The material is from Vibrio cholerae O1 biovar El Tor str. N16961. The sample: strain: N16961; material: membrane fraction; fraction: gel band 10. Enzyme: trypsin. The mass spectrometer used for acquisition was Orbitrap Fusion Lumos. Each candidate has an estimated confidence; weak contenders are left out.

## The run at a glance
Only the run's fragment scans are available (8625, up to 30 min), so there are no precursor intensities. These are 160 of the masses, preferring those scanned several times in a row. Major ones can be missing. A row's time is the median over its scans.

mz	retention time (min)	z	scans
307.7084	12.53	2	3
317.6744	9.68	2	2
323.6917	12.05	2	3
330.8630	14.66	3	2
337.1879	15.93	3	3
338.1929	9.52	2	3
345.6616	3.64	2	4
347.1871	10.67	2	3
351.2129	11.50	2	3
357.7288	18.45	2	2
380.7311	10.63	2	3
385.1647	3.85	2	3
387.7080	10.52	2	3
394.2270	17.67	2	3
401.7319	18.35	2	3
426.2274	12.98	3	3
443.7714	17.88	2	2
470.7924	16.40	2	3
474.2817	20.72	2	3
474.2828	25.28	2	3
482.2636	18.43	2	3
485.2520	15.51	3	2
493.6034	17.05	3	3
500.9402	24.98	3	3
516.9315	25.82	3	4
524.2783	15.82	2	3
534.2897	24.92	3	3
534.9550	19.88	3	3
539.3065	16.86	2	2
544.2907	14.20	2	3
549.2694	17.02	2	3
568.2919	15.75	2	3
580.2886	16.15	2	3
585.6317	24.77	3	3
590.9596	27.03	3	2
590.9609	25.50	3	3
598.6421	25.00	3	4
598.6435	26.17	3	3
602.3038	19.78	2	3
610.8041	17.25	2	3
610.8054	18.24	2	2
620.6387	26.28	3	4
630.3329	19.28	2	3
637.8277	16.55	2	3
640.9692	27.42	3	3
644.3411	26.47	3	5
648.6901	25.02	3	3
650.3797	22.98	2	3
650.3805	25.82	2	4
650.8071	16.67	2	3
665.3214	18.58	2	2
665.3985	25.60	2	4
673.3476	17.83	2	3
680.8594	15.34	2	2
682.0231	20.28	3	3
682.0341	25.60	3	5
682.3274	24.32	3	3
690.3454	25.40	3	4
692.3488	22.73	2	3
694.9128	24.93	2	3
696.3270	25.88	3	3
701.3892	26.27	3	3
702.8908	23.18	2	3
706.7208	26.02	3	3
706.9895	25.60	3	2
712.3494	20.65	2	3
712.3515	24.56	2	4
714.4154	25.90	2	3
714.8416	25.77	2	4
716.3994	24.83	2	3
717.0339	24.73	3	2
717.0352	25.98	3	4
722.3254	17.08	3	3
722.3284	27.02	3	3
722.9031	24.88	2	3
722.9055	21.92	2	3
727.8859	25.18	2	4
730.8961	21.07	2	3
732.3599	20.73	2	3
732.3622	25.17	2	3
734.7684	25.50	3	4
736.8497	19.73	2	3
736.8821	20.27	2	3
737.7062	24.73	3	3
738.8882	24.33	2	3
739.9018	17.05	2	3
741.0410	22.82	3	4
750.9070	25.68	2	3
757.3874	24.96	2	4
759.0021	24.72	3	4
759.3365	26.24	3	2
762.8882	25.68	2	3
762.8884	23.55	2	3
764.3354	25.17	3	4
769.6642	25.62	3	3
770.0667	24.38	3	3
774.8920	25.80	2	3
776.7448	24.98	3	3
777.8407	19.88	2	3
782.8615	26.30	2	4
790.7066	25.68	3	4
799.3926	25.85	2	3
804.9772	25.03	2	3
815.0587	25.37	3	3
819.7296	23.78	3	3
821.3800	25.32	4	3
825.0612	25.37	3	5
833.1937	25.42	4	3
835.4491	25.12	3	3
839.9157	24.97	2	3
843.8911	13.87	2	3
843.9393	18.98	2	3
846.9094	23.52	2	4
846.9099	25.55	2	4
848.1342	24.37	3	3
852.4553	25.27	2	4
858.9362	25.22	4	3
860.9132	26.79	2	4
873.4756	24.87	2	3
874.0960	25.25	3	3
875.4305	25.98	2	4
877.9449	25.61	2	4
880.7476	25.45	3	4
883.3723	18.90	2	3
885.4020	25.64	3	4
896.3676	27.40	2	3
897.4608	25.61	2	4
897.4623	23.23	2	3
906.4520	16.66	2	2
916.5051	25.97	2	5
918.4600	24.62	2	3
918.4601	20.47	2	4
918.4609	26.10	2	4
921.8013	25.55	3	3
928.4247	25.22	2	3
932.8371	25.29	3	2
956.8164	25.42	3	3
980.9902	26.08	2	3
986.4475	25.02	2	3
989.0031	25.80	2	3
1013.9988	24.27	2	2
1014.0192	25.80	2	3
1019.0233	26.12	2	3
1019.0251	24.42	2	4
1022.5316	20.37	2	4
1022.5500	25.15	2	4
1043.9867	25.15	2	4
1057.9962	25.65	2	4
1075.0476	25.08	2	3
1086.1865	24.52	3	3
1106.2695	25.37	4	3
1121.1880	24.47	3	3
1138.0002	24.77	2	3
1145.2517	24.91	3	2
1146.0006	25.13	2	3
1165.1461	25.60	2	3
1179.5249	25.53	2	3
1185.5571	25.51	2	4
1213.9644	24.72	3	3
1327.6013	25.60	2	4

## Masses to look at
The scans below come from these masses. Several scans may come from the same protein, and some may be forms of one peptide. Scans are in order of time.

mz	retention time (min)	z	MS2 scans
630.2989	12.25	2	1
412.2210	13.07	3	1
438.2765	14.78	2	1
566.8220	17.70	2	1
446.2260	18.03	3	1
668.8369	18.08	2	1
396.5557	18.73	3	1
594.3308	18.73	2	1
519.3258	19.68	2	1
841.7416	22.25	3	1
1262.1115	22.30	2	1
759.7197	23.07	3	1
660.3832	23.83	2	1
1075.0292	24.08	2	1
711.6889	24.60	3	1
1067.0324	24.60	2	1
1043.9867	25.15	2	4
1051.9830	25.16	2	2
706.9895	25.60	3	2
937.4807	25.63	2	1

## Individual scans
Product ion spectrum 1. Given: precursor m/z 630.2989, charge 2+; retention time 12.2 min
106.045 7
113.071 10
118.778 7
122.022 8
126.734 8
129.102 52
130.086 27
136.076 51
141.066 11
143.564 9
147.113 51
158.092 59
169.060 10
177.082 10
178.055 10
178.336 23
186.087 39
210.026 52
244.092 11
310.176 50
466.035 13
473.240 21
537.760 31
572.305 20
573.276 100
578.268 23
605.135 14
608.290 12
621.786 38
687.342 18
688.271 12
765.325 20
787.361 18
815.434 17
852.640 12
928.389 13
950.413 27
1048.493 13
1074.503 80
ID: NAGSDKDVYYK
Conf.: 99%
From: Penicillin-binding protein activator LpoB (VC_1894, Q9KQV4)
Labelled peaks:
106.045 7 ?
113.071 10 ?
118.778 7 ?
122.022 8 ?
126.734 8 ?
129.102 52 y_1-H2O+
130.086 27 y_1-NH3+
136.076 51 imm. Y
141.066 11 ?
143.564 9 ?
147.113 51 y_1+
158.092 59 a_2+
169.060 10 b_2-NH3+
177.082 10 ?
178.055 10 ?
178.336 23 ?
186.087 39 b_2+
210.026 52 ?
244.092 11 ?
310.176 50 y_2+
466.035 13 ?
473.240 21 y_3+
537.760 31 y_9++
572.305 20 y_4+
573.276 100 y_10++
578.268 23 ?
605.135 14 ?
608.290 12 ?
621.786 38 p-NH3++
687.342 18 y_5+
688.271 12 ?
765.325 20 ?
787.361 18 b_8+
815.434 17 y_6+
852.640 12 ?
928.389 13 ?
950.413 27 b_9+
1048.493 13 ?
1074.503 80 y_9+

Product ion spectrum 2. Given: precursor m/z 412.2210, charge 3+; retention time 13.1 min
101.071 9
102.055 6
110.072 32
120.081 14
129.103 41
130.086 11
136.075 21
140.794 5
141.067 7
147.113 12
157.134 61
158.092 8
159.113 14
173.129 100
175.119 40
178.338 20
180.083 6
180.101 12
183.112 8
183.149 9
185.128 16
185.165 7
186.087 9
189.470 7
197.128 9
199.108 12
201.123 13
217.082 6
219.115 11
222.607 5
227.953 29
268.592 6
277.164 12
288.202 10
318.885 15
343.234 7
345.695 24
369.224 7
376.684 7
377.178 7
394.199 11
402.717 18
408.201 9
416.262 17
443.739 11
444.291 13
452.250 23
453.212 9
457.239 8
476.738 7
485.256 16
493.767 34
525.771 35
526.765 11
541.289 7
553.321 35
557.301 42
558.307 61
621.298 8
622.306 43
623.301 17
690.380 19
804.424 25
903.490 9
ID: ALM[+15.9949]VNHHQLR
Conf.: 99%
From: Transcriptional regulator, DeoR family (VC_A0940, Q9KL10)
Labelled peaks:
101.071 9 imm. Q
102.055 6 ?
110.072 32 imm. H
120.081 14 ?
129.103 41 ?
130.086 11 ?
136.075 21 ?
140.794 5 ?
141.067 7 ?
147.113 12 ?
157.134 61 a_2+
158.092 8 y_1-NH3+
159.113 14 ?
173.129 100 ?
175.119 40 y_1+
178.338 20 ?
180.083 6 ?
180.101 12 ?
183.112 8 ?
183.149 9 ?
185.128 16 b_2+
185.165 7 ?
186.087 9 ?
189.470 7 ?
197.128 9 ?
199.108 12 ?
201.123 13 ?
217.082 6 ?
219.115 11 ?
222.607 5 ?
227.953 29 ?
268.592 6 ?
277.164 12 y_4++
288.202 10 y_2+
318.885 15 ?
343.234 7 ?
345.695 24 y_5++
369.224 7 ?
376.684 7 ?
377.178 7 ?
394.199 11 y_6-NH3++
402.717 18 y_6++
408.201 9 ?
416.262 17 y_3+
443.739 11 y_7-NH3++
444.291 13 ?
452.250 23 y_7++
453.212 9 ?
457.239 8 ?
476.738 7 ?
485.256 16 ?
493.767 34 y_8-CH4SO++
525.771 35 y_8++
526.765 11 ?
541.289 7 ?
553.321 35 y_4+
557.301 42 ?
558.307 61 ?
621.298 8 ?
622.306 43 ?
623.301 17 ?
690.380 19 y_5+
804.424 25 y_6+
903.490 9 y_7+

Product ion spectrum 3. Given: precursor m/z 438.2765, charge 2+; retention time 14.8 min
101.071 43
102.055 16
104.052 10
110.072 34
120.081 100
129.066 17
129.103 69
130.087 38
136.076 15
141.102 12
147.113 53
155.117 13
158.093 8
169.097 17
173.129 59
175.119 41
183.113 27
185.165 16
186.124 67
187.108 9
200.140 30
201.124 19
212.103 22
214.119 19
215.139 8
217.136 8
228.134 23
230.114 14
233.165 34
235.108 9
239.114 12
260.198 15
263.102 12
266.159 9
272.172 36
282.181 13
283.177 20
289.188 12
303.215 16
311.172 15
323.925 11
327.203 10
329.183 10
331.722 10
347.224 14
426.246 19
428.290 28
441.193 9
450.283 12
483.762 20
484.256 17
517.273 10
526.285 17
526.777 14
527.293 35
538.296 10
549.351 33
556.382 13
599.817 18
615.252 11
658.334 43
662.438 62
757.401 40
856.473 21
ID: NVIVFKR
Conf.: 95%
From: NAD(P) transhydrogenase subunit beta (VC_A0564, Q9KM25)
Labelled peaks:
101.071 43 ?
102.055 16 ?
104.052 10 ?
110.072 34 ?
120.081 100 imm. F
129.066 17 ?
129.103 69 ?
130.087 38 ?
136.076 15 ?
141.102 12 ?
147.113 53 ?
155.117 13 ?
158.093 8 y_1-NH3+
169.097 17 ?
173.129 59 ?
175.119 41 y_1+
183.113 27 ?
185.165 16 ?
186.124 67 a_2+
187.108 9 ?
200.140 30 ?
201.124 19 ?
212.103 22 ?
214.119 19 b_2+
215.139 8 ?
217.136 8 ?
228.134 23 ?
230.114 14 ?
233.165 34 ?
235.108 9 ?
239.114 12 ?
260.198 15 ?
263.102 12 ?
266.159 9 ?
272.172 36 ?
282.181 13 ?
283.177 20 ?
289.188 12 ?
303.215 16 y_2+
311.172 15 ?
323.925 11 ?
327.203 10 b_3+
329.183 10 ?
331.722 10 y_5++
347.224 14 ?
426.246 19 ?
428.290 28 ?
441.193 9 ?
450.283 12 y_3+
483.762 20 ?
484.256 17 ?
517.273 10 ?
526.285 17 ?
526.777 14 ?
527.293 35 ?
538.296 10 ?
549.351 33 y_4+
556.382 13 ?
599.817 18 ?
615.252 11 ?
658.334 43 ?
662.438 62 y_5+
757.401 40 ?
856.473 21 ?

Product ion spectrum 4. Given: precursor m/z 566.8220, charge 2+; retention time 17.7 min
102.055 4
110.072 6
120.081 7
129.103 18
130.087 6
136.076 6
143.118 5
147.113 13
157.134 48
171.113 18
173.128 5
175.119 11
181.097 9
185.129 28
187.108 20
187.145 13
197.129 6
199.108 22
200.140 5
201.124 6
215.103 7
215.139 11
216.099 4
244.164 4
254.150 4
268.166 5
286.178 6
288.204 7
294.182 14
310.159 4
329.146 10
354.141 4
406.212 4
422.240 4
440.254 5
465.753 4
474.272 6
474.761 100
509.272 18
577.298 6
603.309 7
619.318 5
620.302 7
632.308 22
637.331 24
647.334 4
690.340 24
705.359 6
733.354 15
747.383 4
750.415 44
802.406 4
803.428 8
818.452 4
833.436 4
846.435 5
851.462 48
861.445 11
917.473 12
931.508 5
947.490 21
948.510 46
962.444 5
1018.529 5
ID: LAPTIQSQFK
Conf.: 99%
From: Uncharacterized protein (VC_A0478, Q9KMA0)
Labelled peaks:
102.055 4 ?
110.072 6 ?
120.081 7 imm. F
129.103 18 y_1-H2O+
130.087 6 y_1-NH3+
136.076 6 ?
143.118 5 ?
147.113 13 y_1+
157.134 48 a_2+
171.113 18 int(PT-CO)
173.128 5 ?
175.119 11 ?
181.097 9 int(PT-H2O)
185.129 28 b_2+
187.108 20 ?
187.145 13 int(TI-CO)
197.129 6 int(TI-H2O)
199.108 22 int(PT)
200.140 5 ?
201.124 6 ?
215.103 7 ?
215.139 11 int(TI)
216.099 4 int(QS)
244.164 4 ?
254.150 4 ?
268.166 5 ?
286.178 6 ?
288.204 7 ?
294.182 14 y_2+
310.159 4 ?
329.146 10 ?
354.141 4 ?
406.212 4 ?
422.240 4 y_3+
440.254 5 ?
465.753 4 y_8-H2O++
474.272 6 ?
474.761 100 y_8++
509.272 18 y_4+
577.298 6 ?
603.309 7 ?
619.318 5 y_5-H2O+
620.302 7 y_5-NH3+
632.308 22 ?
637.331 24 y_5+
647.334 4 ?
690.340 24 ?
705.359 6 ?
733.354 15 ?
747.383 4 ?
750.415 44 y_6+
802.406 4 ?
803.428 8 ?
818.452 4 ?
833.436 4 ?
846.435 5 ?
851.462 48 y_7+
861.445 11 ?
917.473 12 ?
931.508 5 ?
947.490 21 ?
948.510 46 y_8+
962.444 5 ?
1018.529 5 ?
Further peaks fit a co-eluting peptide: AITLTPEMQK (2+), giving b_3+ 286.178, y_3+ 406.212, y_5+ 632.308, y_6+ 733.354, y_7+ 846.435, y_8+ 947.490

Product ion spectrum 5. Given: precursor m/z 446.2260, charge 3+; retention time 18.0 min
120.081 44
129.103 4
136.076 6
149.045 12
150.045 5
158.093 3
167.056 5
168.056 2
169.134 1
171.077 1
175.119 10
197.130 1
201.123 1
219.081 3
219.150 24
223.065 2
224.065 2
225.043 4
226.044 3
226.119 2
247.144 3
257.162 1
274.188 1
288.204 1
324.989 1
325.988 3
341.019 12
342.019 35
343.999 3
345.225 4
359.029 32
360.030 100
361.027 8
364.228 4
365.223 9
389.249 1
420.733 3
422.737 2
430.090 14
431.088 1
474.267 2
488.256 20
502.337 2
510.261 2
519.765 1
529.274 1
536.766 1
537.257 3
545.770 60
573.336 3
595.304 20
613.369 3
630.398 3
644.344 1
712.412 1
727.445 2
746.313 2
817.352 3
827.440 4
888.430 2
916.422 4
ID: FVDMDRVEAVR
Conf.: 99%
From: Penicillin-binding protein activator LpoB (VC_1894, Q9KQV4)
Labelled peaks:
120.081 44 imm. F
129.103 4 ?
136.076 6 ?
149.045 12 ?
150.045 5 ?
158.093 3 y_1-NH3+
167.056 5 ?
168.056 2 ?
169.134 1 ?
171.077 1 ?
175.119 10 y_1+
197.130 1 ?
201.123 1 ?
219.081 3 ?
219.150 24 a_2+
223.065 2 ?
224.065 2 ?
225.043 4 ?
226.044 3 ?
226.119 2 ?
247.144 3 b_2+
257.162 1 y_2-NH3+
274.188 1 y_2+
288.204 1 ?
324.989 1 ?
325.988 3 ?
341.019 12 ?
342.019 35 ?
343.999 3 ?
345.225 4 y_3+
359.029 32 ?
360.030 100 ?
361.027 8 ?
364.228 4 ?
365.223 9 y_6++
389.249 1 ?
420.733 3 ?
422.737 2 y_7++
430.090 14 ?
431.088 1 ?
474.267 2 y_4+
488.256 20 y_8++
502.337 2 ?
510.261 2 ?
519.765 1 ?
529.274 1 ?
536.766 1 y_9-H2O++
537.257 3 y_9-NH3++
545.770 60 y_9++
573.336 3 y_5+
595.304 20 y_10++
613.369 3 ?
630.398 3 ?
644.344 1 ?
712.412 1 y_6-NH3+
727.445 2 ?
746.313 2 ?
817.352 3 ?
827.440 4 y_7-NH3+
888.430 2 ?
916.422 4 ?
Further peaks fit a co-eluting peptide: YPQLTIR (2+), giving y_2+ 288.204, y_3+ 389.249, y_4+ 502.337, y_5+ 630.398, y_6+ 727.445

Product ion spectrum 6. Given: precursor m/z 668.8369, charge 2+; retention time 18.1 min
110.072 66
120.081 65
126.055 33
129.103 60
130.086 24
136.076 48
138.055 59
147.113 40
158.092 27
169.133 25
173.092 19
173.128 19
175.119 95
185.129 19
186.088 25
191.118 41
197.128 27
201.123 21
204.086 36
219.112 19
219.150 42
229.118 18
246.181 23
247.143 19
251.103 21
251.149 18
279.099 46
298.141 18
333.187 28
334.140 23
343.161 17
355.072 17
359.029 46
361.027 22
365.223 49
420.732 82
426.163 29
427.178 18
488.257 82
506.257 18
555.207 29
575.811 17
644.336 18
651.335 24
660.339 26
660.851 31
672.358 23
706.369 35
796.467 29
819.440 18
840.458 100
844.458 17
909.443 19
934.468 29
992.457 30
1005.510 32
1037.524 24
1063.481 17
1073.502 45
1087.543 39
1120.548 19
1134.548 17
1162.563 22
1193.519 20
Same neutral mass as scan 5, in a different charge state and at about the same time. Shared peaks include scan 5's b_2+, y_1+, y_6++ and y_8++.
ID: FVDMDRVEAVR
Conf.: 99%
From: Penicillin-binding protein activator LpoB (VC_1894, Q9KQV4)
Labelled peaks:
110.072 66 ?
120.081 65 imm. F
126.055 33 ?
129.103 60 ?
130.086 24 ?
136.076 48 ?
138.055 59 ?
147.113 40 ?
158.092 27 y_1-NH3+
169.133 25 ?
173.092 19 ?
173.128 19 ?
175.119 95 y_1+
185.129 19 ?
186.088 25 ?
191.118 41 ?
197.128 27 ?
201.123 21 ?
204.086 36 ?
219.112 19 ?
219.150 42 a_2+
229.118 18 ?
246.181 23 ?
247.143 19 b_2+
251.103 21 ?
251.149 18 ?
279.099 46 ?
298.141 18 ?
333.187 28 ?
334.140 23 ?
343.161 17 ?
355.072 17 ?
359.029 46 ?
361.027 22 ?
365.223 49 y_6++
420.732 82 ?
426.163 29 ?
427.178 18 ?
488.257 82 y_8++
506.257 18 ?
555.207 29 ?
575.811 17 ?
644.336 18 ?
651.335 24 ?
660.339 26 ?
660.851 31 ?
672.358 23 ?
706.369 35 ?
796.467 29 ?
819.440 18 ?
840.458 100 ?
844.458 17 y_7+
909.443 19 ?
934.468 29 ?
992.457 30 b_8+
1005.510 32 ?
1037.524 24 ?
1063.481 17 b_9+
1073.502 45 y_9-NH3+
1087.543 39 ?
1120.548 19 ?
1134.548 17 ?
1162.563 22 b_10+
1193.519 20 ?
Further peaks fit a co-eluting peptide: AFDADITVTSNGK (2+), giving y_1+ 147.113, b_2+ 219.112, b_3+ 334.140, y_5+ 506.257, y_7+ 706.369, y_11+ 1120.548

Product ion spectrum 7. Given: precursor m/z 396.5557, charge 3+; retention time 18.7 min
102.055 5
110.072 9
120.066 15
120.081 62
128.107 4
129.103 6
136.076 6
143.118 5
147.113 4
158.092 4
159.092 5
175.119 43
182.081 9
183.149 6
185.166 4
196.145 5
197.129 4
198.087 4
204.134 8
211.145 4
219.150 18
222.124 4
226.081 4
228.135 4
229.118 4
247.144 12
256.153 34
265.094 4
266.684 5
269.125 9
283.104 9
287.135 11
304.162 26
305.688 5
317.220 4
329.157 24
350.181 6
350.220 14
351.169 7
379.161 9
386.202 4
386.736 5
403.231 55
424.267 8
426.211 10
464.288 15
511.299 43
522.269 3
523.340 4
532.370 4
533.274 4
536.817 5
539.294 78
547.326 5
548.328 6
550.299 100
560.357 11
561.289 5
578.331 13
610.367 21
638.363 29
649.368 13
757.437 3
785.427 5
ID: DGRPIVFVER
Conf.: 99%
From: Penicillin-binding protein activator LpoB (VC_1894, Q9KQV4)
Labelled peaks:
102.055 5 imm. E
110.072 9 ?
120.066 15 ?
120.081 62 imm. F
128.107 4 ?
129.103 6 ?
136.076 6 ?
143.118 5 ?
147.113 4 ?
158.092 4 y_1-NH3+
159.092 5 ?
175.119 43 y_1+
182.081 9 ?
183.149 6 int(PI-CO)
185.166 4 ?
196.145 5 ?
197.129 4 ?
198.087 4 ?
204.134 8 ?
211.145 4 int(PI)
219.150 18 int(VF-CO)
222.124 4 ?
226.081 4 ?
228.135 4 ?
229.118 4 int(VE)
247.144 12 int(VF)
256.153 34 ?
265.094 4 ?
266.684 5 ?
269.125 9 ?
283.104 9 ?
287.135 11 y_2-NH3+
304.162 26 y_2+
305.688 5 ?
317.220 4 ?
329.157 24 b_3+
350.181 6 ?
350.220 14 ?
351.169 7 ?
379.161 9 ?
386.202 4 y_3-NH3+
386.736 5 ?
403.231 55 y_3+
424.267 8 int(GRPI)
426.211 10 b_4+
464.288 15 ?
511.299 43 a_5+
522.269 3 b_5-NH3+
523.340 4 ?
532.370 4 ?
533.274 4 y_4-NH3+
536.817 5 y_9++
539.294 78 b_5+
547.326 5 ?
548.328 6 ?
550.299 100 y_4+
560.357 11 ?
561.289 5 ?
578.331 13 ?
610.367 21 a_6+
638.363 29 b_6+
649.368 13 y_5+
757.437 3 a_7+
785.427 5 b_7+

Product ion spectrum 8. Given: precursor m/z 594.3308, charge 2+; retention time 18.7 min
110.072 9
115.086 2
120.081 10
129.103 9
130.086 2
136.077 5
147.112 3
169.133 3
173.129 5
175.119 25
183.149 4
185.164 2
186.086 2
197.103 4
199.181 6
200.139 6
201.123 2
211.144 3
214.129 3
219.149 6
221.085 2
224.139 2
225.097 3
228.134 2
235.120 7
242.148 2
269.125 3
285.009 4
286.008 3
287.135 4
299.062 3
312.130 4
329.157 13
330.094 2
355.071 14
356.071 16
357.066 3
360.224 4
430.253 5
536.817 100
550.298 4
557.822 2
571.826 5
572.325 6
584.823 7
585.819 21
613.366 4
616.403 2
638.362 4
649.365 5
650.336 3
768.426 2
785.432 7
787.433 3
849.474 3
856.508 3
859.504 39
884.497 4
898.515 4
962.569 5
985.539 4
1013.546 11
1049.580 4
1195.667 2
The same neutral mass as scan 7, at another charge and at about the same time. Shared peaks include that scan's b_3+, b_6+, b_7+, y_1+, y_4+, y_5+ and y_9++.
ID: DGRPIVFVER
Conf.: 99%
From: Penicillin-binding protein activator LpoB (VC_1894, Q9KQV4)
Labelled peaks:
110.072 9 ?
115.086 2 ?
120.081 10 imm. F
129.103 9 ?
130.086 2 ?
136.077 5 ?
147.112 3 ?
169.133 3 ?
173.129 5 ?
175.119 25 y_1+
183.149 4 int(PI-CO)
185.164 2 ?
186.086 2 ?
197.103 4 ?
199.181 6 ?
200.139 6 ?
201.123 2 ?
211.144 3 int(PI)
214.129 3 int(GR)
219.149 6 ?
221.085 2 ?
224.139 2 ?
225.097 3 ?
228.134 2 ?
235.120 7 ?
242.148 2 ?
269.125 3 ?
285.009 4 ?
286.008 3 ?
287.135 4 y_2-NH3+
299.062 3 ?
312.130 4 b_3-NH3+
329.157 13 b_3+
330.094 2 ?
355.071 14 ?
356.071 16 ?
357.066 3 ?
360.224 4 ?
430.253 5 y_7++
536.817 100 y_9++
550.298 4 y_4+
557.822 2 ?
571.826 5 ?
572.325 6 ?
584.823 7 ?
585.819 21 p-NH3++
613.366 4 ?
616.403 2 ?
638.362 4 b_6+
649.365 5 y_5+
650.336 3 ?
768.426 2 ?
785.432 7 b_7+
787.433 3 ?
849.474 3 ?
856.508 3 a_8+
859.504 39 y_7+
884.497 4 b_8+
898.515 4 ?
962.569 5 ?
985.539 4 ?
1013.546 11 b_9+
1049.580 4 ?
1195.667 2 ?

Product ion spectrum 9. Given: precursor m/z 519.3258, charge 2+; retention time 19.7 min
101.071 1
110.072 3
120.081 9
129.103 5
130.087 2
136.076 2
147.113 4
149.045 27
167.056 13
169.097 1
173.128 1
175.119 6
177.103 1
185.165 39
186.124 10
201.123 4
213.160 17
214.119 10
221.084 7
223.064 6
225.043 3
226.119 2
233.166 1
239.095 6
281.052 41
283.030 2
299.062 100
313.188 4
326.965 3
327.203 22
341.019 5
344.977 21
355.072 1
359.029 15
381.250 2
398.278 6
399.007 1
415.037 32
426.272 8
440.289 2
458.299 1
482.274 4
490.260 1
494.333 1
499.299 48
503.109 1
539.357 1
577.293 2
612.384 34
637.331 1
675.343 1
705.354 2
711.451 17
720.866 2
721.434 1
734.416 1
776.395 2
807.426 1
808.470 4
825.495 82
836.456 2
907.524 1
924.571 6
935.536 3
ID: IVNVLPQVR
Conf.: 99%
From: Anti-sigma F factor antagonist, putative (VC_A1087, Q9KKL6)
Labelled peaks:
101.071 1 imm. Q
110.072 3 ?
120.081 9 ?
129.103 5 ?
130.087 2 ?
136.076 2 ?
147.113 4 ?
149.045 27 ?
167.056 13 ?
169.097 1 ?
173.128 1 ?
175.119 6 y_1+
177.103 1 ?
185.165 39 a_2+
186.124 10 int(VN-CO)
201.123 4 ?
213.160 17 b_2+
214.119 10 int(VN)
221.084 7 ?
223.064 6 ?
225.043 3 ?
226.119 2 int(PQ)
233.166 1 ?
239.095 6 ?
281.052 41 ?
283.030 2 ?
299.062 100 ?
313.188 4 int(VNV)
326.965 3 ?
327.203 22 b_3+
341.019 5 ?
344.977 21 ?
355.072 1 ?
359.029 15 ?
381.250 2 ?
398.278 6 a_4+
399.007 1 ?
415.037 32 ?
426.272 8 b_4+
440.289 2 ?
458.299 1 ?
482.274 4 y_4-NH3+
490.260 1 ?
494.333 1 ?
499.299 48 y_4+
503.109 1 ?
539.357 1 b_5+
577.293 2 ?
612.384 34 y_5+
637.331 1 ?
675.343 1 ?
705.354 2 ?
711.451 17 y_6+
720.866 2 ?
721.434 1 ?
734.416 1 ?
776.395 2 ?
807.426 1 ?
808.470 4 y_7-NH3+
825.495 82 y_7+
836.456 2 ?
907.524 1 ?
924.571 6 y_8+
935.536 3 ?

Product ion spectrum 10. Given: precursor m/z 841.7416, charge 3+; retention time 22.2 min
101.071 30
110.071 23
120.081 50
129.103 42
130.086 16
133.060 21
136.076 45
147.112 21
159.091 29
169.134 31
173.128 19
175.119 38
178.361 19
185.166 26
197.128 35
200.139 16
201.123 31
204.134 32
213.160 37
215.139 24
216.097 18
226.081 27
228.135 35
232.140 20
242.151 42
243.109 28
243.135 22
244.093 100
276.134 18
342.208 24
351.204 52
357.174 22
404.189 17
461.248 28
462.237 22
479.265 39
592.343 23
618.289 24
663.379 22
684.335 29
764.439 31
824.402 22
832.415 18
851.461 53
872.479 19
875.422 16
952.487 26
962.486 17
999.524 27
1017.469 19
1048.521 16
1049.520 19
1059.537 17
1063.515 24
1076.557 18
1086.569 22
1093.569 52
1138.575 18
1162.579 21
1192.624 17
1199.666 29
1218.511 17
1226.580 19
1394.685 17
ID: DQLNFQNNDELVNQSTAIQFGK
Conf.: 99%
From: Penicillin-binding protein activator LpoB (VC_1894, Q9KQV4)
Labelled peaks:
101.071 30 imm. Q
110.071 23 ?
120.081 50 imm. F
129.103 42 y_1-H2O+
130.086 16 y_1-NH3+
133.060 21 ?
136.076 45 ?
147.112 21 y_1+
159.091 29 ?
169.134 31 ?
173.128 19 ?
175.119 38 ?
178.361 19 ?
185.166 26 ?
197.128 35 ?
200.139 16 ?
201.123 31 ?
204.134 32 y_2+
213.160 37 ?
215.139 24 ?
216.097 18 a_2+
226.081 27 b_2-H2O+
228.135 35 ?
232.140 20 ?
242.151 42 ?
243.109 28 ?
243.135 22 ?
244.093 100 b_2+
276.134 18 ?
342.208 24 ?
351.204 52 y_3+
357.174 22 b_3+
404.189 17 ?
461.248 28 y_4-H2O+
462.237 22 y_4-NH3+
479.265 39 y_4+
592.343 23 y_5+
618.289 24 b_5+
663.379 22 y_6+
684.335 29 ?
764.439 31 y_7+
824.402 22 ?
832.415 18 y_15++
851.461 53 y_8+
872.479 19 ?
875.422 16 ?
952.487 26 ?
962.486 17 y_9-NH3+
999.524 27 ?
1017.469 19 ?
1048.521 16 ?
1049.520 19 ?
1059.537 17 ?
1063.515 24 ?
1076.557 18 y_10-NH3+
1086.569 22 ?
1093.569 52 y_10+
1138.575 18 ?
1162.579 21 ?
1192.624 17 y_11+
1199.666 29 ?
1218.511 17 b_10+
1226.580 19 ?
1394.685 17 ?

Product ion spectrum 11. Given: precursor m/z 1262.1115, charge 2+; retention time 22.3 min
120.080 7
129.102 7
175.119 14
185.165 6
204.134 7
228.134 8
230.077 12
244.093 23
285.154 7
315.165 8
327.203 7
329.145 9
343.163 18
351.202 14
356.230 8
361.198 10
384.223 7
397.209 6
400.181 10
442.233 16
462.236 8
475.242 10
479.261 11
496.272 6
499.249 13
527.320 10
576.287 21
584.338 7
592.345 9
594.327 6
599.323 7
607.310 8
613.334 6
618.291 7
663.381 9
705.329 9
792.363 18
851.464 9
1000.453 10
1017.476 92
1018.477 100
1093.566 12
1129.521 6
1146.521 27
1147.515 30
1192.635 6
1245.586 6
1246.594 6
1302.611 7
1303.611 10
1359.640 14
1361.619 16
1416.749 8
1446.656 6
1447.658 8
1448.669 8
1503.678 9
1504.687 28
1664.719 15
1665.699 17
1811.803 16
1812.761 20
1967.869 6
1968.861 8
The same neutral mass as scan 10, in a different charge state and at about the same time. Recurring here: scan 10's y_2+, y_3+, y_4+, y_5+, y_6+, y_8+, y_10+ and y_11+.
ID: DQLNFQNNDELVNQSTAIQFGK
Conf.: 90%
From: Penicillin-binding protein activator LpoB (VC_1894, Q9KQV4)
Labelled peaks:
120.080 7 imm. F
129.102 7 y_1-H2O+
175.119 14 ?
185.165 6 ?
204.134 7 y_2+
228.134 8 ?
230.077 12 ?
244.093 23 b_2+
285.154 7 ?
315.165 8 ?
327.203 7 int(LVN)
329.145 9 ?
343.163 18 ?
351.202 14 y_3+
356.230 8 ?
361.198 10 ?
384.223 7 ?
397.209 6 ?
400.181 10 ?
442.233 16 ?
462.236 8 y_4-NH3+
475.242 10 ?
479.261 11 y_4+
496.272 6 ?
499.249 13 ?
527.320 10 ?
576.287 21 ?
584.338 7 ?
592.345 9 y_5+
594.327 6 ?
599.323 7 ?
607.310 8 ?
613.334 6 ?
618.291 7 b_5+
663.381 9 y_6+
705.329 9 ?
792.363 18 ?
851.464 9 y_8+
1000.453 10 ?
1017.476 92 ?
1018.477 100 ?
1093.566 12 y_10+
1129.521 6 ?
1146.521 27 ?
1147.515 30 ?
1192.635 6 y_11+
1245.586 6 ?
1246.594 6 ?
1302.611 7 ?
1303.611 10 ?
1359.640 14 ?
1361.619 16 ?
1416.749 8 y_13-H2O+
1446.656 6 ?
1447.658 8 ?
1448.669 8 ?
1503.678 9 ?
1504.687 28 ?
1664.719 15 ?
1665.699 17 ?
1811.803 16 ?
1812.761 20 ?
1967.869 6 ?
1968.861 8 ?

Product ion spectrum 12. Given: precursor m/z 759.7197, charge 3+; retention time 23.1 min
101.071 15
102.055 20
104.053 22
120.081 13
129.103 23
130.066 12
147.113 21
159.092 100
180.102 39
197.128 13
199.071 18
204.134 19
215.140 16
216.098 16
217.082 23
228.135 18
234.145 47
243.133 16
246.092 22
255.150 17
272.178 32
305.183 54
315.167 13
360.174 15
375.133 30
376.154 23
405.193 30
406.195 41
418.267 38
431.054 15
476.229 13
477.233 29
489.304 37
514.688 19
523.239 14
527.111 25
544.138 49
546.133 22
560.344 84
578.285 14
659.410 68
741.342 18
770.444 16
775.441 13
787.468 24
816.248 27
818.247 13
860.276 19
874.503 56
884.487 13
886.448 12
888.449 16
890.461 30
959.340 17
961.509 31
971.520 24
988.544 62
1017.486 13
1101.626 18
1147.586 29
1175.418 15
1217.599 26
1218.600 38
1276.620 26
ID: LM[+15.9949]DLQTGLIEWADETEIRK
Conf.: 90%
From: Penicillin-binding protein activator LpoB (VC_1894, Q9KQV4)
Labelled peaks:
101.071 15 imm. Q
102.055 20 imm. E
104.053 22 imm. M
120.081 13 ?
129.103 23 y_1-H2O+
130.066 12 ?
147.113 21 y_1+
159.092 100 imm. W
180.102 39 ?
197.128 13 b_2-CH4SO+
199.071 18 ?
204.134 19 ?
215.140 16 ?
216.098 16 ?
217.082 23 ?
228.135 18 ?
234.145 47 ?
243.133 16 ?
246.092 22 ?
255.150 17 ?
272.178 32 ?
305.183 54 ?
315.167 13 ?
360.174 15 ?
375.133 30 ?
376.154 23 b_3+
405.193 30 ?
406.195 41 ?
418.267 38 ?
431.054 15 ?
476.229 13 ?
477.233 29 ?
489.304 37 ?
514.688 19 ?
523.239 14 ?
527.111 25 ?
544.138 49 ?
546.133 22 ?
560.344 84 ?
578.285 14 ?
659.410 68 ?
741.342 18 ?
770.444 16 ?
775.441 13 y_6+
787.468 24 ?
816.248 27 ?
818.247 13 ?
860.276 19 ?
874.503 56 ?
884.487 13 ?
886.448 12 y_15-NH3++
888.449 16 b_8+
890.461 30 y_7+
959.340 17 ?
961.509 31 y_8+
971.520 24 ?
988.544 62 ?
1017.486 13 ?
1101.626 18 ?
1147.586 29 y_9+
1175.418 15 ?
1217.599 26 ?
1218.600 38 ?
1276.620 26 y_10+

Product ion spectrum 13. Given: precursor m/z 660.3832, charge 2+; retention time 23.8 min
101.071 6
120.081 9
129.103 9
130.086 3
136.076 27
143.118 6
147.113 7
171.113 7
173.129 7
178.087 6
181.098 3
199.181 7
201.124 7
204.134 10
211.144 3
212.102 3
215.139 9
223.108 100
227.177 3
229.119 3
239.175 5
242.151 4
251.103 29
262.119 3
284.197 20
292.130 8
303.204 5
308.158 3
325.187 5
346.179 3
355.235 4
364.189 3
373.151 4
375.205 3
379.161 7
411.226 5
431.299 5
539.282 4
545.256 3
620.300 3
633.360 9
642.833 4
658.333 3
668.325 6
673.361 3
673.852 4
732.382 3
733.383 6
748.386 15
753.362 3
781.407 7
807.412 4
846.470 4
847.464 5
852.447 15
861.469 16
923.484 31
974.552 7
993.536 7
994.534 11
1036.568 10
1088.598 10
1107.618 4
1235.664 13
ID: GLLIAALEQYTK
Conf.: 99%
From: Transcriptional regulator, TetR family (VC_A0999, Q9KKV1)
Labelled peaks:
101.071 6 imm. Q
120.081 9 ?
129.103 9 y_1-H2O+
130.086 3 y_1-NH3+
136.076 27 imm. Y
143.118 6 a_2+
147.113 7 y_1+
171.113 7 b_2+
173.129 7 ?
178.087 6 ?
181.098 3 ?
199.181 7 ?
201.124 7 ?
204.134 10 ?
211.144 3 ?
212.102 3 ?
215.139 9 ?
223.108 100 ?
227.177 3 ?
229.119 3 ?
239.175 5 ?
242.151 4 ?
251.103 29 ?
262.119 3 ?
284.197 20 b_3+
292.130 8 ?
303.204 5 ?
308.158 3 ?
325.187 5 ?
346.179 3 ?
355.235 4 ?
364.189 3 ?
373.151 4 ?
375.205 3 ?
379.161 7 ?
411.226 5 y_3+
431.299 5 ?
539.282 4 y_4+
545.256 3 ?
620.300 3 ?
633.360 9 ?
642.833 4 ?
658.333 3 ?
668.325 6 y_5+
673.361 3 ?
673.852 4 ?
732.382 3 ?
733.383 6 ?
748.386 15 ?
753.362 3 ?
781.407 7 y_6+
807.412 4 ?
846.470 4 ?
847.464 5 ?
852.447 15 y_7+
861.469 16 ?
923.484 31 y_8+
974.552 7 ?
993.536 7 ?
994.534 11 ?
1036.568 10 y_9+
1088.598 10 ?
1107.618 4 ?
1235.664 13 ?
Further peaks fit a co-eluting peptide: SYISYQFNLLDSDKVGK (3+), giving y_2+ 204.134, b_2+ 251.103, y_3+ 303.204, b_3+ 364.189, y_4+ 431.299, y_6+ 633.360, y_7+ 748.386, y_8+ 861.469, y_9+ 974.552, y_10+ 1088.598, y_11+ 1235.664

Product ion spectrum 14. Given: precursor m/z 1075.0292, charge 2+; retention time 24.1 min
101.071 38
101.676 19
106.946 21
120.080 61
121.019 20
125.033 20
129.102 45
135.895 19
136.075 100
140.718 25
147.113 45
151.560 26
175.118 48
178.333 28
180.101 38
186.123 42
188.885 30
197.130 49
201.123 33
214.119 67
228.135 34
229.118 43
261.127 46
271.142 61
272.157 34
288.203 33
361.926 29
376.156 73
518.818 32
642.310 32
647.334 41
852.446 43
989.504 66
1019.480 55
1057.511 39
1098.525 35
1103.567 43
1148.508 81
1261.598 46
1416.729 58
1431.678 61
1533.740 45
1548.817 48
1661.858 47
Against scan 12, the neutral mass is about 128.09 Da lighter. Recurring here: scan 12's b_3+. Moved by the same mass: scan 12's y_6+ to 647.334 (y_5+ here), y_9+ to 1019.480 (y_8+ here), y_10+ to 1148.508 (y_9+ here).
ID: LM[+15.9949]DLQTGLIEWADETEIR
Conf.: 90%
From: Penicillin-binding protein activator LpoB (VC_1894, Q9KQV4)
Labelled peaks:
101.071 38 imm. Q
101.676 19 ?
106.946 21 ?
120.080 61 ?
121.019 20 ?
125.033 20 ?
129.102 45 ?
135.895 19 ?
136.075 100 ?
140.718 25 ?
147.113 45 ?
151.560 26 ?
175.118 48 y_1+
178.333 28 ?
180.101 38 ?
186.123 42 ?
188.885 30 ?
197.130 49 b_2-CH4SO+
201.123 33 ?
214.119 67 ?
228.135 34 ?
229.118 43 ?
261.127 46 b_2+
271.142 61 ?
272.157 34 int(TGL)
288.203 33 y_2+
361.926 29 ?
376.156 73 b_3+
518.818 32 ?
642.310 32 ?
647.334 41 y_5+
852.446 43 ?
989.504 66 ?
1019.480 55 y_8+
1057.511 39 ?
1098.525 35 ?
1103.567 43 ?
1148.508 81 y_9+
1261.598 46 y_10+
1416.729 58 ?
1431.678 61 ?
1533.740 45 ?
1548.817 48 ?
1661.858 47 ?

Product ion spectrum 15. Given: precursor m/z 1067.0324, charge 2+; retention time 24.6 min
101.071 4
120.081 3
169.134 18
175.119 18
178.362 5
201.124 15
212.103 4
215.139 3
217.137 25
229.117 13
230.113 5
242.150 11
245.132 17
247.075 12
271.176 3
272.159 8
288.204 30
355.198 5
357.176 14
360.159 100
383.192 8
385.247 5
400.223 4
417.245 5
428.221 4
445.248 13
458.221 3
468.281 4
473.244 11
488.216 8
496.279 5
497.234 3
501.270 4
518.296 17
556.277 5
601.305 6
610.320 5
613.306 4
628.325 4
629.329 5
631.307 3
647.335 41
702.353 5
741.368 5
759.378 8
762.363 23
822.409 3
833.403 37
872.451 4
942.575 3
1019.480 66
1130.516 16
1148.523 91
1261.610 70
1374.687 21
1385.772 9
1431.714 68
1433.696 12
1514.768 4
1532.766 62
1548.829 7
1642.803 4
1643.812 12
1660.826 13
Compared with scan 14, the neutral mass is about 15.99 Da lighter. The peaks in common include that scan's y_1+, y_2+, y_5+, y_8+, y_9+ and y_10+. Shifted by that mass: that scan's b_2+ to 245.132, b_3+ to 360.159.
ID: LMDLQTGLIEWADETEIR
Conf.: 99%
From: Penicillin-binding protein activator LpoB (VC_1894, Q9KQV4)
Labelled peaks:
101.071 4 imm. Q
120.081 3 ?
169.134 18 ?
175.119 18 y_1+
178.362 5 ?
201.124 15 int(DL-CO)
212.103 4 int(QT-H2O)
215.139 3 ?
217.137 25 a_2+
229.117 13 int(DL)
230.113 5 int(QT)
242.150 11 int(LQ)
245.132 17 b_2+
247.075 12 int(MD)
271.176 3 y_2-NH3+
272.159 8 int(TGL)
288.204 30 y_2+
355.198 5 ?
357.176 14 int(DLQ)
360.159 100 b_3+
383.192 8 ?
385.247 5 int(TGLI)
400.223 4 y_3-NH3+
417.245 5 y_3+
428.221 4 ?
445.248 13 a_4+
458.221 3 ?
468.281 4 ?
473.244 11 b_4+
488.216 8 int(MDLQ)
496.279 5 ?
497.234 3 ?
501.270 4 y_4-NH3+
518.296 17 y_4+
556.277 5 ?
601.305 6 b_5+
610.320 5 ?
613.306 4 ?
628.325 4 ?
629.329 5 y_5-H2O+
631.307 3 y_10++
647.335 41 y_5+
702.353 5 b_6+
741.368 5 b_7-H2O+
759.378 8 b_7+
762.363 23 y_6+
822.409 3 y_14-NH3++
833.403 37 y_7+
872.451 4 b_8+
942.575 3 ?
1019.480 66 y_8+
1130.516 16 y_9-H2O+
1148.523 91 y_9+
1261.610 70 y_10+
1374.687 21 y_11+
1385.772 9 ?
1431.714 68 y_12+
1433.696 12 ?
1514.768 4 ?
1532.766 62 y_13+
1548.829 7 ?
1642.803 4 y_14-H2O+
1643.812 12 y_14-NH3+
1660.826 13 y_14+

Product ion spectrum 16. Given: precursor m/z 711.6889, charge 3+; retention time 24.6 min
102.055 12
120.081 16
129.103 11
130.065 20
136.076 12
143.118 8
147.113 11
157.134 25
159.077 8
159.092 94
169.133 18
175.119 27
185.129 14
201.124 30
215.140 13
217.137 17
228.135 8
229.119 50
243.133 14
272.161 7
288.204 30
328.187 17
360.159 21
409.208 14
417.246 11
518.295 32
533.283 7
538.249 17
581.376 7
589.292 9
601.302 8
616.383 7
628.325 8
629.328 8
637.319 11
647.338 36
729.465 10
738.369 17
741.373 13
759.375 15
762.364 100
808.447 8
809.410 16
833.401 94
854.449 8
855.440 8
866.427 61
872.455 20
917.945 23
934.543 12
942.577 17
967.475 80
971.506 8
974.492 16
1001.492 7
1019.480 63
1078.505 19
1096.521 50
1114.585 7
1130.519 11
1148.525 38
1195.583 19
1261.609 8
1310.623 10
The same neutral mass as scan 15, in a different charge state and at about the same time. Shared peaks include scan 15's y_3+, y_4+, y_5+, y_6+, y_7+, y_8+, y_9+ and y_10+.
ID: LMDLQTGLIEWADETEIR
Conf.: 98%
From: Penicillin-binding protein activator LpoB (VC_1894, Q9KQV4)
Labelled peaks:
102.055 12 imm. E
120.081 16 ?
129.103 11 ?
130.065 20 ?
136.076 12 ?
143.118 8 ?
147.113 11 ?
157.134 25 ?
159.077 8 int(TG)
159.092 94 imm. W
169.133 18 ?
175.119 27 y_1+
185.129 14 ?
201.124 30 ?
215.140 13 int(IE-CO)
217.137 17 a_2+
228.135 8 ?
229.119 50 ?
243.133 14 int(IE)
272.161 7 int(TGL)
288.204 30 y_2+
328.187 17 ?
360.159 21 b_3+
409.208 14 ?
417.246 11 y_3+
518.295 32 y_4+
533.283 7 ?
538.249 17 ?
581.376 7 ?
589.292 9 ?
601.302 8 b_5+
616.383 7 ?
628.325 8 ?
629.328 8 y_5-H2O+
637.319 11 ?
647.338 36 y_5+
729.465 10 ?
738.369 17 ?
741.373 13 ?
759.375 15 b_7+
762.364 100 y_6+
808.447 8 ?
809.410 16 ?
833.401 94 y_7+
854.449 8 b_8-H2O+
855.440 8 ?
866.427 61 ?
872.455 20 b_8+
917.945 23 ?
934.543 12 ?
942.577 17 ?
967.475 80 ?
971.506 8 ?
974.492 16 ?
1001.492 7 y_17-H2O++
1019.480 63 y_8+
1078.505 19 ?
1096.521 50 ?
1114.585 7 b_10+
1130.519 11 y_9-H2O+
1148.525 38 y_9+
1195.583 19 ?
1261.609 8 y_10+
1310.623 10 ?
Further peaks fit a co-eluting peptide: LDVETGATVEFDK (2+), giving y_1+ 147.113, b_2+ 229.119, b_3+ 328.187, y_3+ 409.208, y_4+ 538.249, y_5+ 637.319, y_6+ 738.369, y_7+ 809.410, y_8+ 866.427, y_9+ 967.475, y_10+ 1096.521, y_11+ 1195.583

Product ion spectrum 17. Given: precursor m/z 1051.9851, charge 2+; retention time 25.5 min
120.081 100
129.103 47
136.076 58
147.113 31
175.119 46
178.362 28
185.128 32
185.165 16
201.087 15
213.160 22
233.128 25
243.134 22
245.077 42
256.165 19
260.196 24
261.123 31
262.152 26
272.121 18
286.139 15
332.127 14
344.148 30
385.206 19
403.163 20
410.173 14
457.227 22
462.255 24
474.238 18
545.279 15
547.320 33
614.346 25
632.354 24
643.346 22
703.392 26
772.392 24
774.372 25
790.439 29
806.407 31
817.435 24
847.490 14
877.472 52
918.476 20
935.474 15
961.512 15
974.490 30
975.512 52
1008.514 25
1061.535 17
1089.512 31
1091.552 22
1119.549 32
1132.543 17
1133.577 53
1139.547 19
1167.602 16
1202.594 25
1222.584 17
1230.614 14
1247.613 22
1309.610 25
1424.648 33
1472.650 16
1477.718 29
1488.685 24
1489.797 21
ID: IAAEM[+15.9949]VDSMMMSGSVSAITR
Conf.: 85%
Alternatives: IAAEMVDSM[+15.9949]MMSGSVSAITR (prob. 10%)
The doubt is over which residue is modified.
From: Penicillin-binding protein activator LpoB (VC_1894, Q9KQV4)
Labelled peaks under the best match:
120.081 100 ?
129.103 47 ?
136.076 58 ?
147.113 31 ?
175.119 46 y_1+
178.362 28 ?
185.128 32 b_2+
185.165 16 ?
201.087 15 ?
213.160 22 ?
233.128 25 ?
243.134 22 ?
245.077 42 ?
256.165 19 b_3+
260.196 24 ?
261.123 31 ?
262.152 26 ?
272.121 18 ?
286.139 15 ?
332.127 14 ?
344.148 30 ?
385.206 19 b_4+
403.163 20 ?
410.173 14 ?
457.227 22 ?
462.255 24 ?
474.238 18 ?
545.279 15 ?
547.320 33 y_5+
614.346 25 ?
632.354 24 ?
643.346 22 ?
703.392 26 ?
772.392 24 ?
774.372 25 ?
790.439 29 y_8+
806.407 31 ?
817.435 24 ?
847.490 14 ?
877.472 52 y_9+
918.476 20 ?
935.474 15 ?
961.512 15 ?
974.490 30 ?
975.512 52 ?
1008.514 25 y_10+
1061.535 17 ?
1089.512 31 ?
1091.552 22 ?
1119.549 32 ?
1132.543 17 ?
1133.577 53 ?
1139.547 19 y_11+
1167.602 16 ?
1202.594 25 ?
1222.584 17 ?
1230.614 14 ?
1247.613 22 ?
1309.610 25 ?
1424.648 33 ?
1472.650 16 y_14+
1477.718 29 ?
1488.685 24 ?
1489.797 21 ?

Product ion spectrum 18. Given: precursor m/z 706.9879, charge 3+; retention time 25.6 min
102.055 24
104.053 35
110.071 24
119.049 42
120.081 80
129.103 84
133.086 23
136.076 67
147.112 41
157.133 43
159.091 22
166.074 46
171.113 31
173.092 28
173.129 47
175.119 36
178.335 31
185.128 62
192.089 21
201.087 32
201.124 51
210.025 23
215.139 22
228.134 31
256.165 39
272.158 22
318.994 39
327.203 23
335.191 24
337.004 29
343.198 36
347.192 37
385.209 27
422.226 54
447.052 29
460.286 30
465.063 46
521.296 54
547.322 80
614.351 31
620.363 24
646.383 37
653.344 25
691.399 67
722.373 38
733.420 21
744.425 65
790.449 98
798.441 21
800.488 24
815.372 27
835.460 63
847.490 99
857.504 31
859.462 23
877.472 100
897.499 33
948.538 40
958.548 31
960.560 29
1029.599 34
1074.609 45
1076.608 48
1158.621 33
ID: IAAEM[+15.9949]VDSMMM[+15.9949]SGSVSAITR
Conf.: 25%
Alternatives: IAAEMVDSM[+15.9949]MM[+15.9949]SGSVSAITR (prob. 20%); IAAEMVDSMM[+15.9949]M[+15.9949]SGSVSAITR (prob. 15%); IAAEMVDSM[+15.9949]M[+15.9949]MSGSVSAITR (prob. 15%)
The doubt is over which residue is modified.
From: Penicillin-binding protein activator LpoB (VC_1894, Q9KQV4), if the peptide is right
Labelled peaks under the best match:
102.055 24 imm. E
104.053 35 imm. M
110.071 24 ?
119.049 42 ?
120.081 80 ?
129.103 84 ?
133.086 23 ?
136.076 67 ?
147.112 41 ?
157.133 43 a_2+
159.091 22 ?
166.074 46 ?
171.113 31 ?
173.092 28 ?
173.129 47 ?
175.119 36 y_1+
178.335 31 ?
185.128 62 b_2+
192.089 21 ?
201.087 32 ?
201.124 51 ?
210.025 23 ?
215.139 22 ?
228.134 31 ?
256.165 39 b_3+
272.158 22 int(SAI)
318.994 39 ?
327.203 23 ?
335.191 24 ?
337.004 29 ?
343.198 36 ?
347.192 37 ?
385.209 27 b_4+
422.226 54 ?
447.052 29 ?
460.286 30 y_4+
465.063 46 ?
521.296 54 ?
547.322 80 y_5+
614.351 31 ?
620.363 24 ?
646.383 37 y_6+
653.344 25 ?
691.399 67 ?
722.373 38 ?
733.420 21 y_7+
744.425 65 ?
790.449 98 y_8+
798.441 21 ?
800.488 24 ?
815.372 27 ?
835.460 63 ?
847.490 99 ?
857.504 31 ?
859.462 23 y_9-H2O+
877.472 100 y_9+
897.499 33 ?
948.538 40 ?
958.548 31 ?
960.560 29 ?
1029.599 34 ?
1074.609 45 ?
1076.608 48 ?
1158.621 33 ?
Further peaks fit a co-eluting peptide: KKDELPSVM[+15.9949]GGLGVAVVSTSK (3+), giving y_1+ 147.112, y_3+ 335.191, y_4+ 422.226, y_5+ 521.296, b_5+ 614.351, y_6+ 620.363, y_7+ 691.399, b_7+ 798.441, y_9+ 847.490, b_8+ 897.499, y_12+ 1074.609

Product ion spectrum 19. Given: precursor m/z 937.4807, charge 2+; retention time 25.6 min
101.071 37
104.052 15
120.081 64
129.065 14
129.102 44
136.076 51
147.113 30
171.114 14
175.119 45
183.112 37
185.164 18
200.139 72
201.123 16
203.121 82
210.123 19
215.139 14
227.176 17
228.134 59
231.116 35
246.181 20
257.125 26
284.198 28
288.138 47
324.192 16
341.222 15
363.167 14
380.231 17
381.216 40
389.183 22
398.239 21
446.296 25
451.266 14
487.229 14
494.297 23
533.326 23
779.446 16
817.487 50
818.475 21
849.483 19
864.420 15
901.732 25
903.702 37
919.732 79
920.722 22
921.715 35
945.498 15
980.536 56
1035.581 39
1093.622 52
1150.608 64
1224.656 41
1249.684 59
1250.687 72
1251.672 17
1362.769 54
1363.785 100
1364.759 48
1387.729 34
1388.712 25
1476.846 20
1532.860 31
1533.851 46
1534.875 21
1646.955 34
ID: MVGAQYMLYGNLSSIVK
Conf.: 99%
From: Penicillin-binding protein activator LpoB (VC_1894, Q9KQV4)
Labelled peaks:
101.071 37 imm. Q
104.052 15 imm. M
120.081 64 ?
129.065 14 ?
129.102 44 y_1-H2O+
136.076 51 imm. Y
147.113 30 y_1+
171.114 14 ?
175.119 45 ?
183.112 37 ?
185.164 18 ?
200.139 72 ?
201.123 16 ?
203.121 82 a_2+
210.123 19 ?
215.139 14 ?
227.176 17 ?
228.134 59 ?
231.116 35 b_2+
246.181 20 y_2+
257.125 26 int(GAQ)
284.198 28 ?
288.138 47 b_3+
324.192 16 ?
341.222 15 ?
363.167 14 int(AQY)
380.231 17 ?
381.216 40 ?
389.183 22 ?
398.239 21 ?
446.296 25 y_4+
451.266 14 ?
487.229 14 b_5+
494.297 23 ?
533.326 23 y_5+
779.446 16 ?
817.487 50 y_8+
818.475 21 ?
849.483 19 ?
864.420 15 ?
901.732 25 ?
903.702 37 ?
919.732 79 ?
920.722 22 ?
921.715 35 ?
945.498 15 ?
980.536 56 y_9+
1035.581 39 ?
1093.622 52 y_10+
1150.608 64 ?
1224.656 41 y_11+
1249.684 59 ?
1250.687 72 ?
1251.672 17 ?
1362.769 54 ?
1363.785 100 ?
1364.759 48 ?
1387.729 34 y_12+
1388.712 25 ?
1476.846 20 ?
1532.860 31 ?
1533.851 46 ?
1534.875 21 ?
1646.955 34 ?
Further peaks fit a co-eluting peptide: QVIGILVDSVAEVVYLR (2+), giving y_1+ 175.119, b_2+ 228.134, b_4+ 398.239, y_3+ 451.266, y_7+ 849.483, y_9+ 1035.581, y_10+ 1150.608, y_14+ 1532.860

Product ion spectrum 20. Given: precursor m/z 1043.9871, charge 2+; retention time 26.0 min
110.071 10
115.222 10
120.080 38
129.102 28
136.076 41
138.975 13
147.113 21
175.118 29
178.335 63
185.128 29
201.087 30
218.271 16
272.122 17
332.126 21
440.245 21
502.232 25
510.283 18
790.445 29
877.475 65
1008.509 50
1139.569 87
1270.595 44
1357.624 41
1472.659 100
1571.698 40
Compared with scan 17, the neutral mass is about 16.00 Da lighter. The peaks in common include that scan's b_2+, y_1+, y_8+, y_9+, y_10+, y_11+ and y_14+.
ID: IAAEMVDSMMMSGSVSAITR
Conf.: 99%
From: Penicillin-binding protein activator LpoB (VC_1894, Q9KQV4)
Labelled peaks:
110.071 10 ?
115.222 10 ?
120.080 38 ?
129.102 28 ?
136.076 41 ?
138.975 13 ?
147.113 21 ?
175.118 29 y_1+
178.335 63 ?
185.128 29 b_2+
201.087 30 int(AE)
218.271 16 ?
272.122 17 int(AAE)
332.126 21 int(AEM)
440.245 21 ?
502.232 25 ?
510.283 18 ?
790.445 29 y_8+
877.475 65 y_9+
1008.509 50 y_10+
1139.569 87 y_11+
1270.595 44 y_12+
1357.624 41 y_13+
1472.659 100 y_14+
1571.698 40 y_15+

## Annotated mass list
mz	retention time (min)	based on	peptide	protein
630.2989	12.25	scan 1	NAGSDKDVYYK	Penicillin-binding protein activator LpoB (Q9KQV4)
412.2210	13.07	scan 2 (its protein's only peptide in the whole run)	ALM[+15.9949]VNHHQLR	Transcriptional regulator, DeoR family (Q9KL10) (rests on one peptide)
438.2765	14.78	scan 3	NVIVFKR	NAD(P) transhydrogenase subunit beta (Q9KM25)
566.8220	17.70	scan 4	LAPTIQSQFK	Uncharacterized protein (Q9KMA0)
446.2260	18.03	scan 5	FVDMDRVEAVR	Penicillin-binding protein activator LpoB (Q9KQV4)
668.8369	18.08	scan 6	FVDMDRVEAVR	Penicillin-binding protein activator LpoB (Q9KQV4)
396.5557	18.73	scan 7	DGRPIVFVER	Penicillin-binding protein activator LpoB (Q9KQV4)
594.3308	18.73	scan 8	DGRPIVFVER	Penicillin-binding protein activator LpoB (Q9KQV4)
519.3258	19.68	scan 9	IVNVLPQVR	Anti-sigma F factor antagonist, putative (Q9KKL6)
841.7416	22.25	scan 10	DQLNFQNNDELVNQSTAIQFGK	Penicillin-binding protein activator LpoB (Q9KQV4)
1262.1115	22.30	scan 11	DQLNFQNNDELVNQSTAIQFGK	Penicillin-binding protein activator LpoB (Q9KQV4)
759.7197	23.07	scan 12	LM[+15.9949]DLQTGLIEWADETEIRK	Penicillin-binding protein activator LpoB (Q9KQV4)
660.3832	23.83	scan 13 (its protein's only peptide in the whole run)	GLLIAALEQYTK	Transcriptional regulator, TetR family (Q9KKV1) (rests on one peptide)
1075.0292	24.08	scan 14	LM[+15.9949]DLQTGLIEWADETEIR	Penicillin-binding protein activator LpoB (Q9KQV4)
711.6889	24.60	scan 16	LMDLQTGLIEWADETEIR	Penicillin-binding protein activator LpoB (Q9KQV4)
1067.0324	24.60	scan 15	LMDLQTGLIEWADETEIR	Penicillin-binding protein activator LpoB (Q9KQV4)
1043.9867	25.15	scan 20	IAAEMVDSMMMSGSVSAITR	Penicillin-binding protein activator LpoB (Q9KQV4)
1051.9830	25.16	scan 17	IAAEM[+15.9949]VDSMMMSGSVSAITR (site uncertain)	Penicillin-binding protein activator LpoB (Q9KQV4)
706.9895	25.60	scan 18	IAAEM[+15.9949]VDSMMM[+15.9949]SGSVSAITR (only a guess)	Penicillin-binding protein activator LpoB (Q9KQV4), if the peptide is right
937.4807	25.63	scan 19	MVGAQYMLYGNLSSIVK	Penicillin-binding protein activator LpoB (Q9KQV4)

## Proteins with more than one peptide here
- Scans 1, 5, 6, 7, 8, 10, 11, 12, 14, 15, 16, 17, 19 and 20: 8 peptides of Penicillin-binding protein activator LpoB (VC_1894, Q9KQV4). These scans cover residues 45-74, 104-164 and 169-187 of its 196 residues. Scan 18 may belong here too.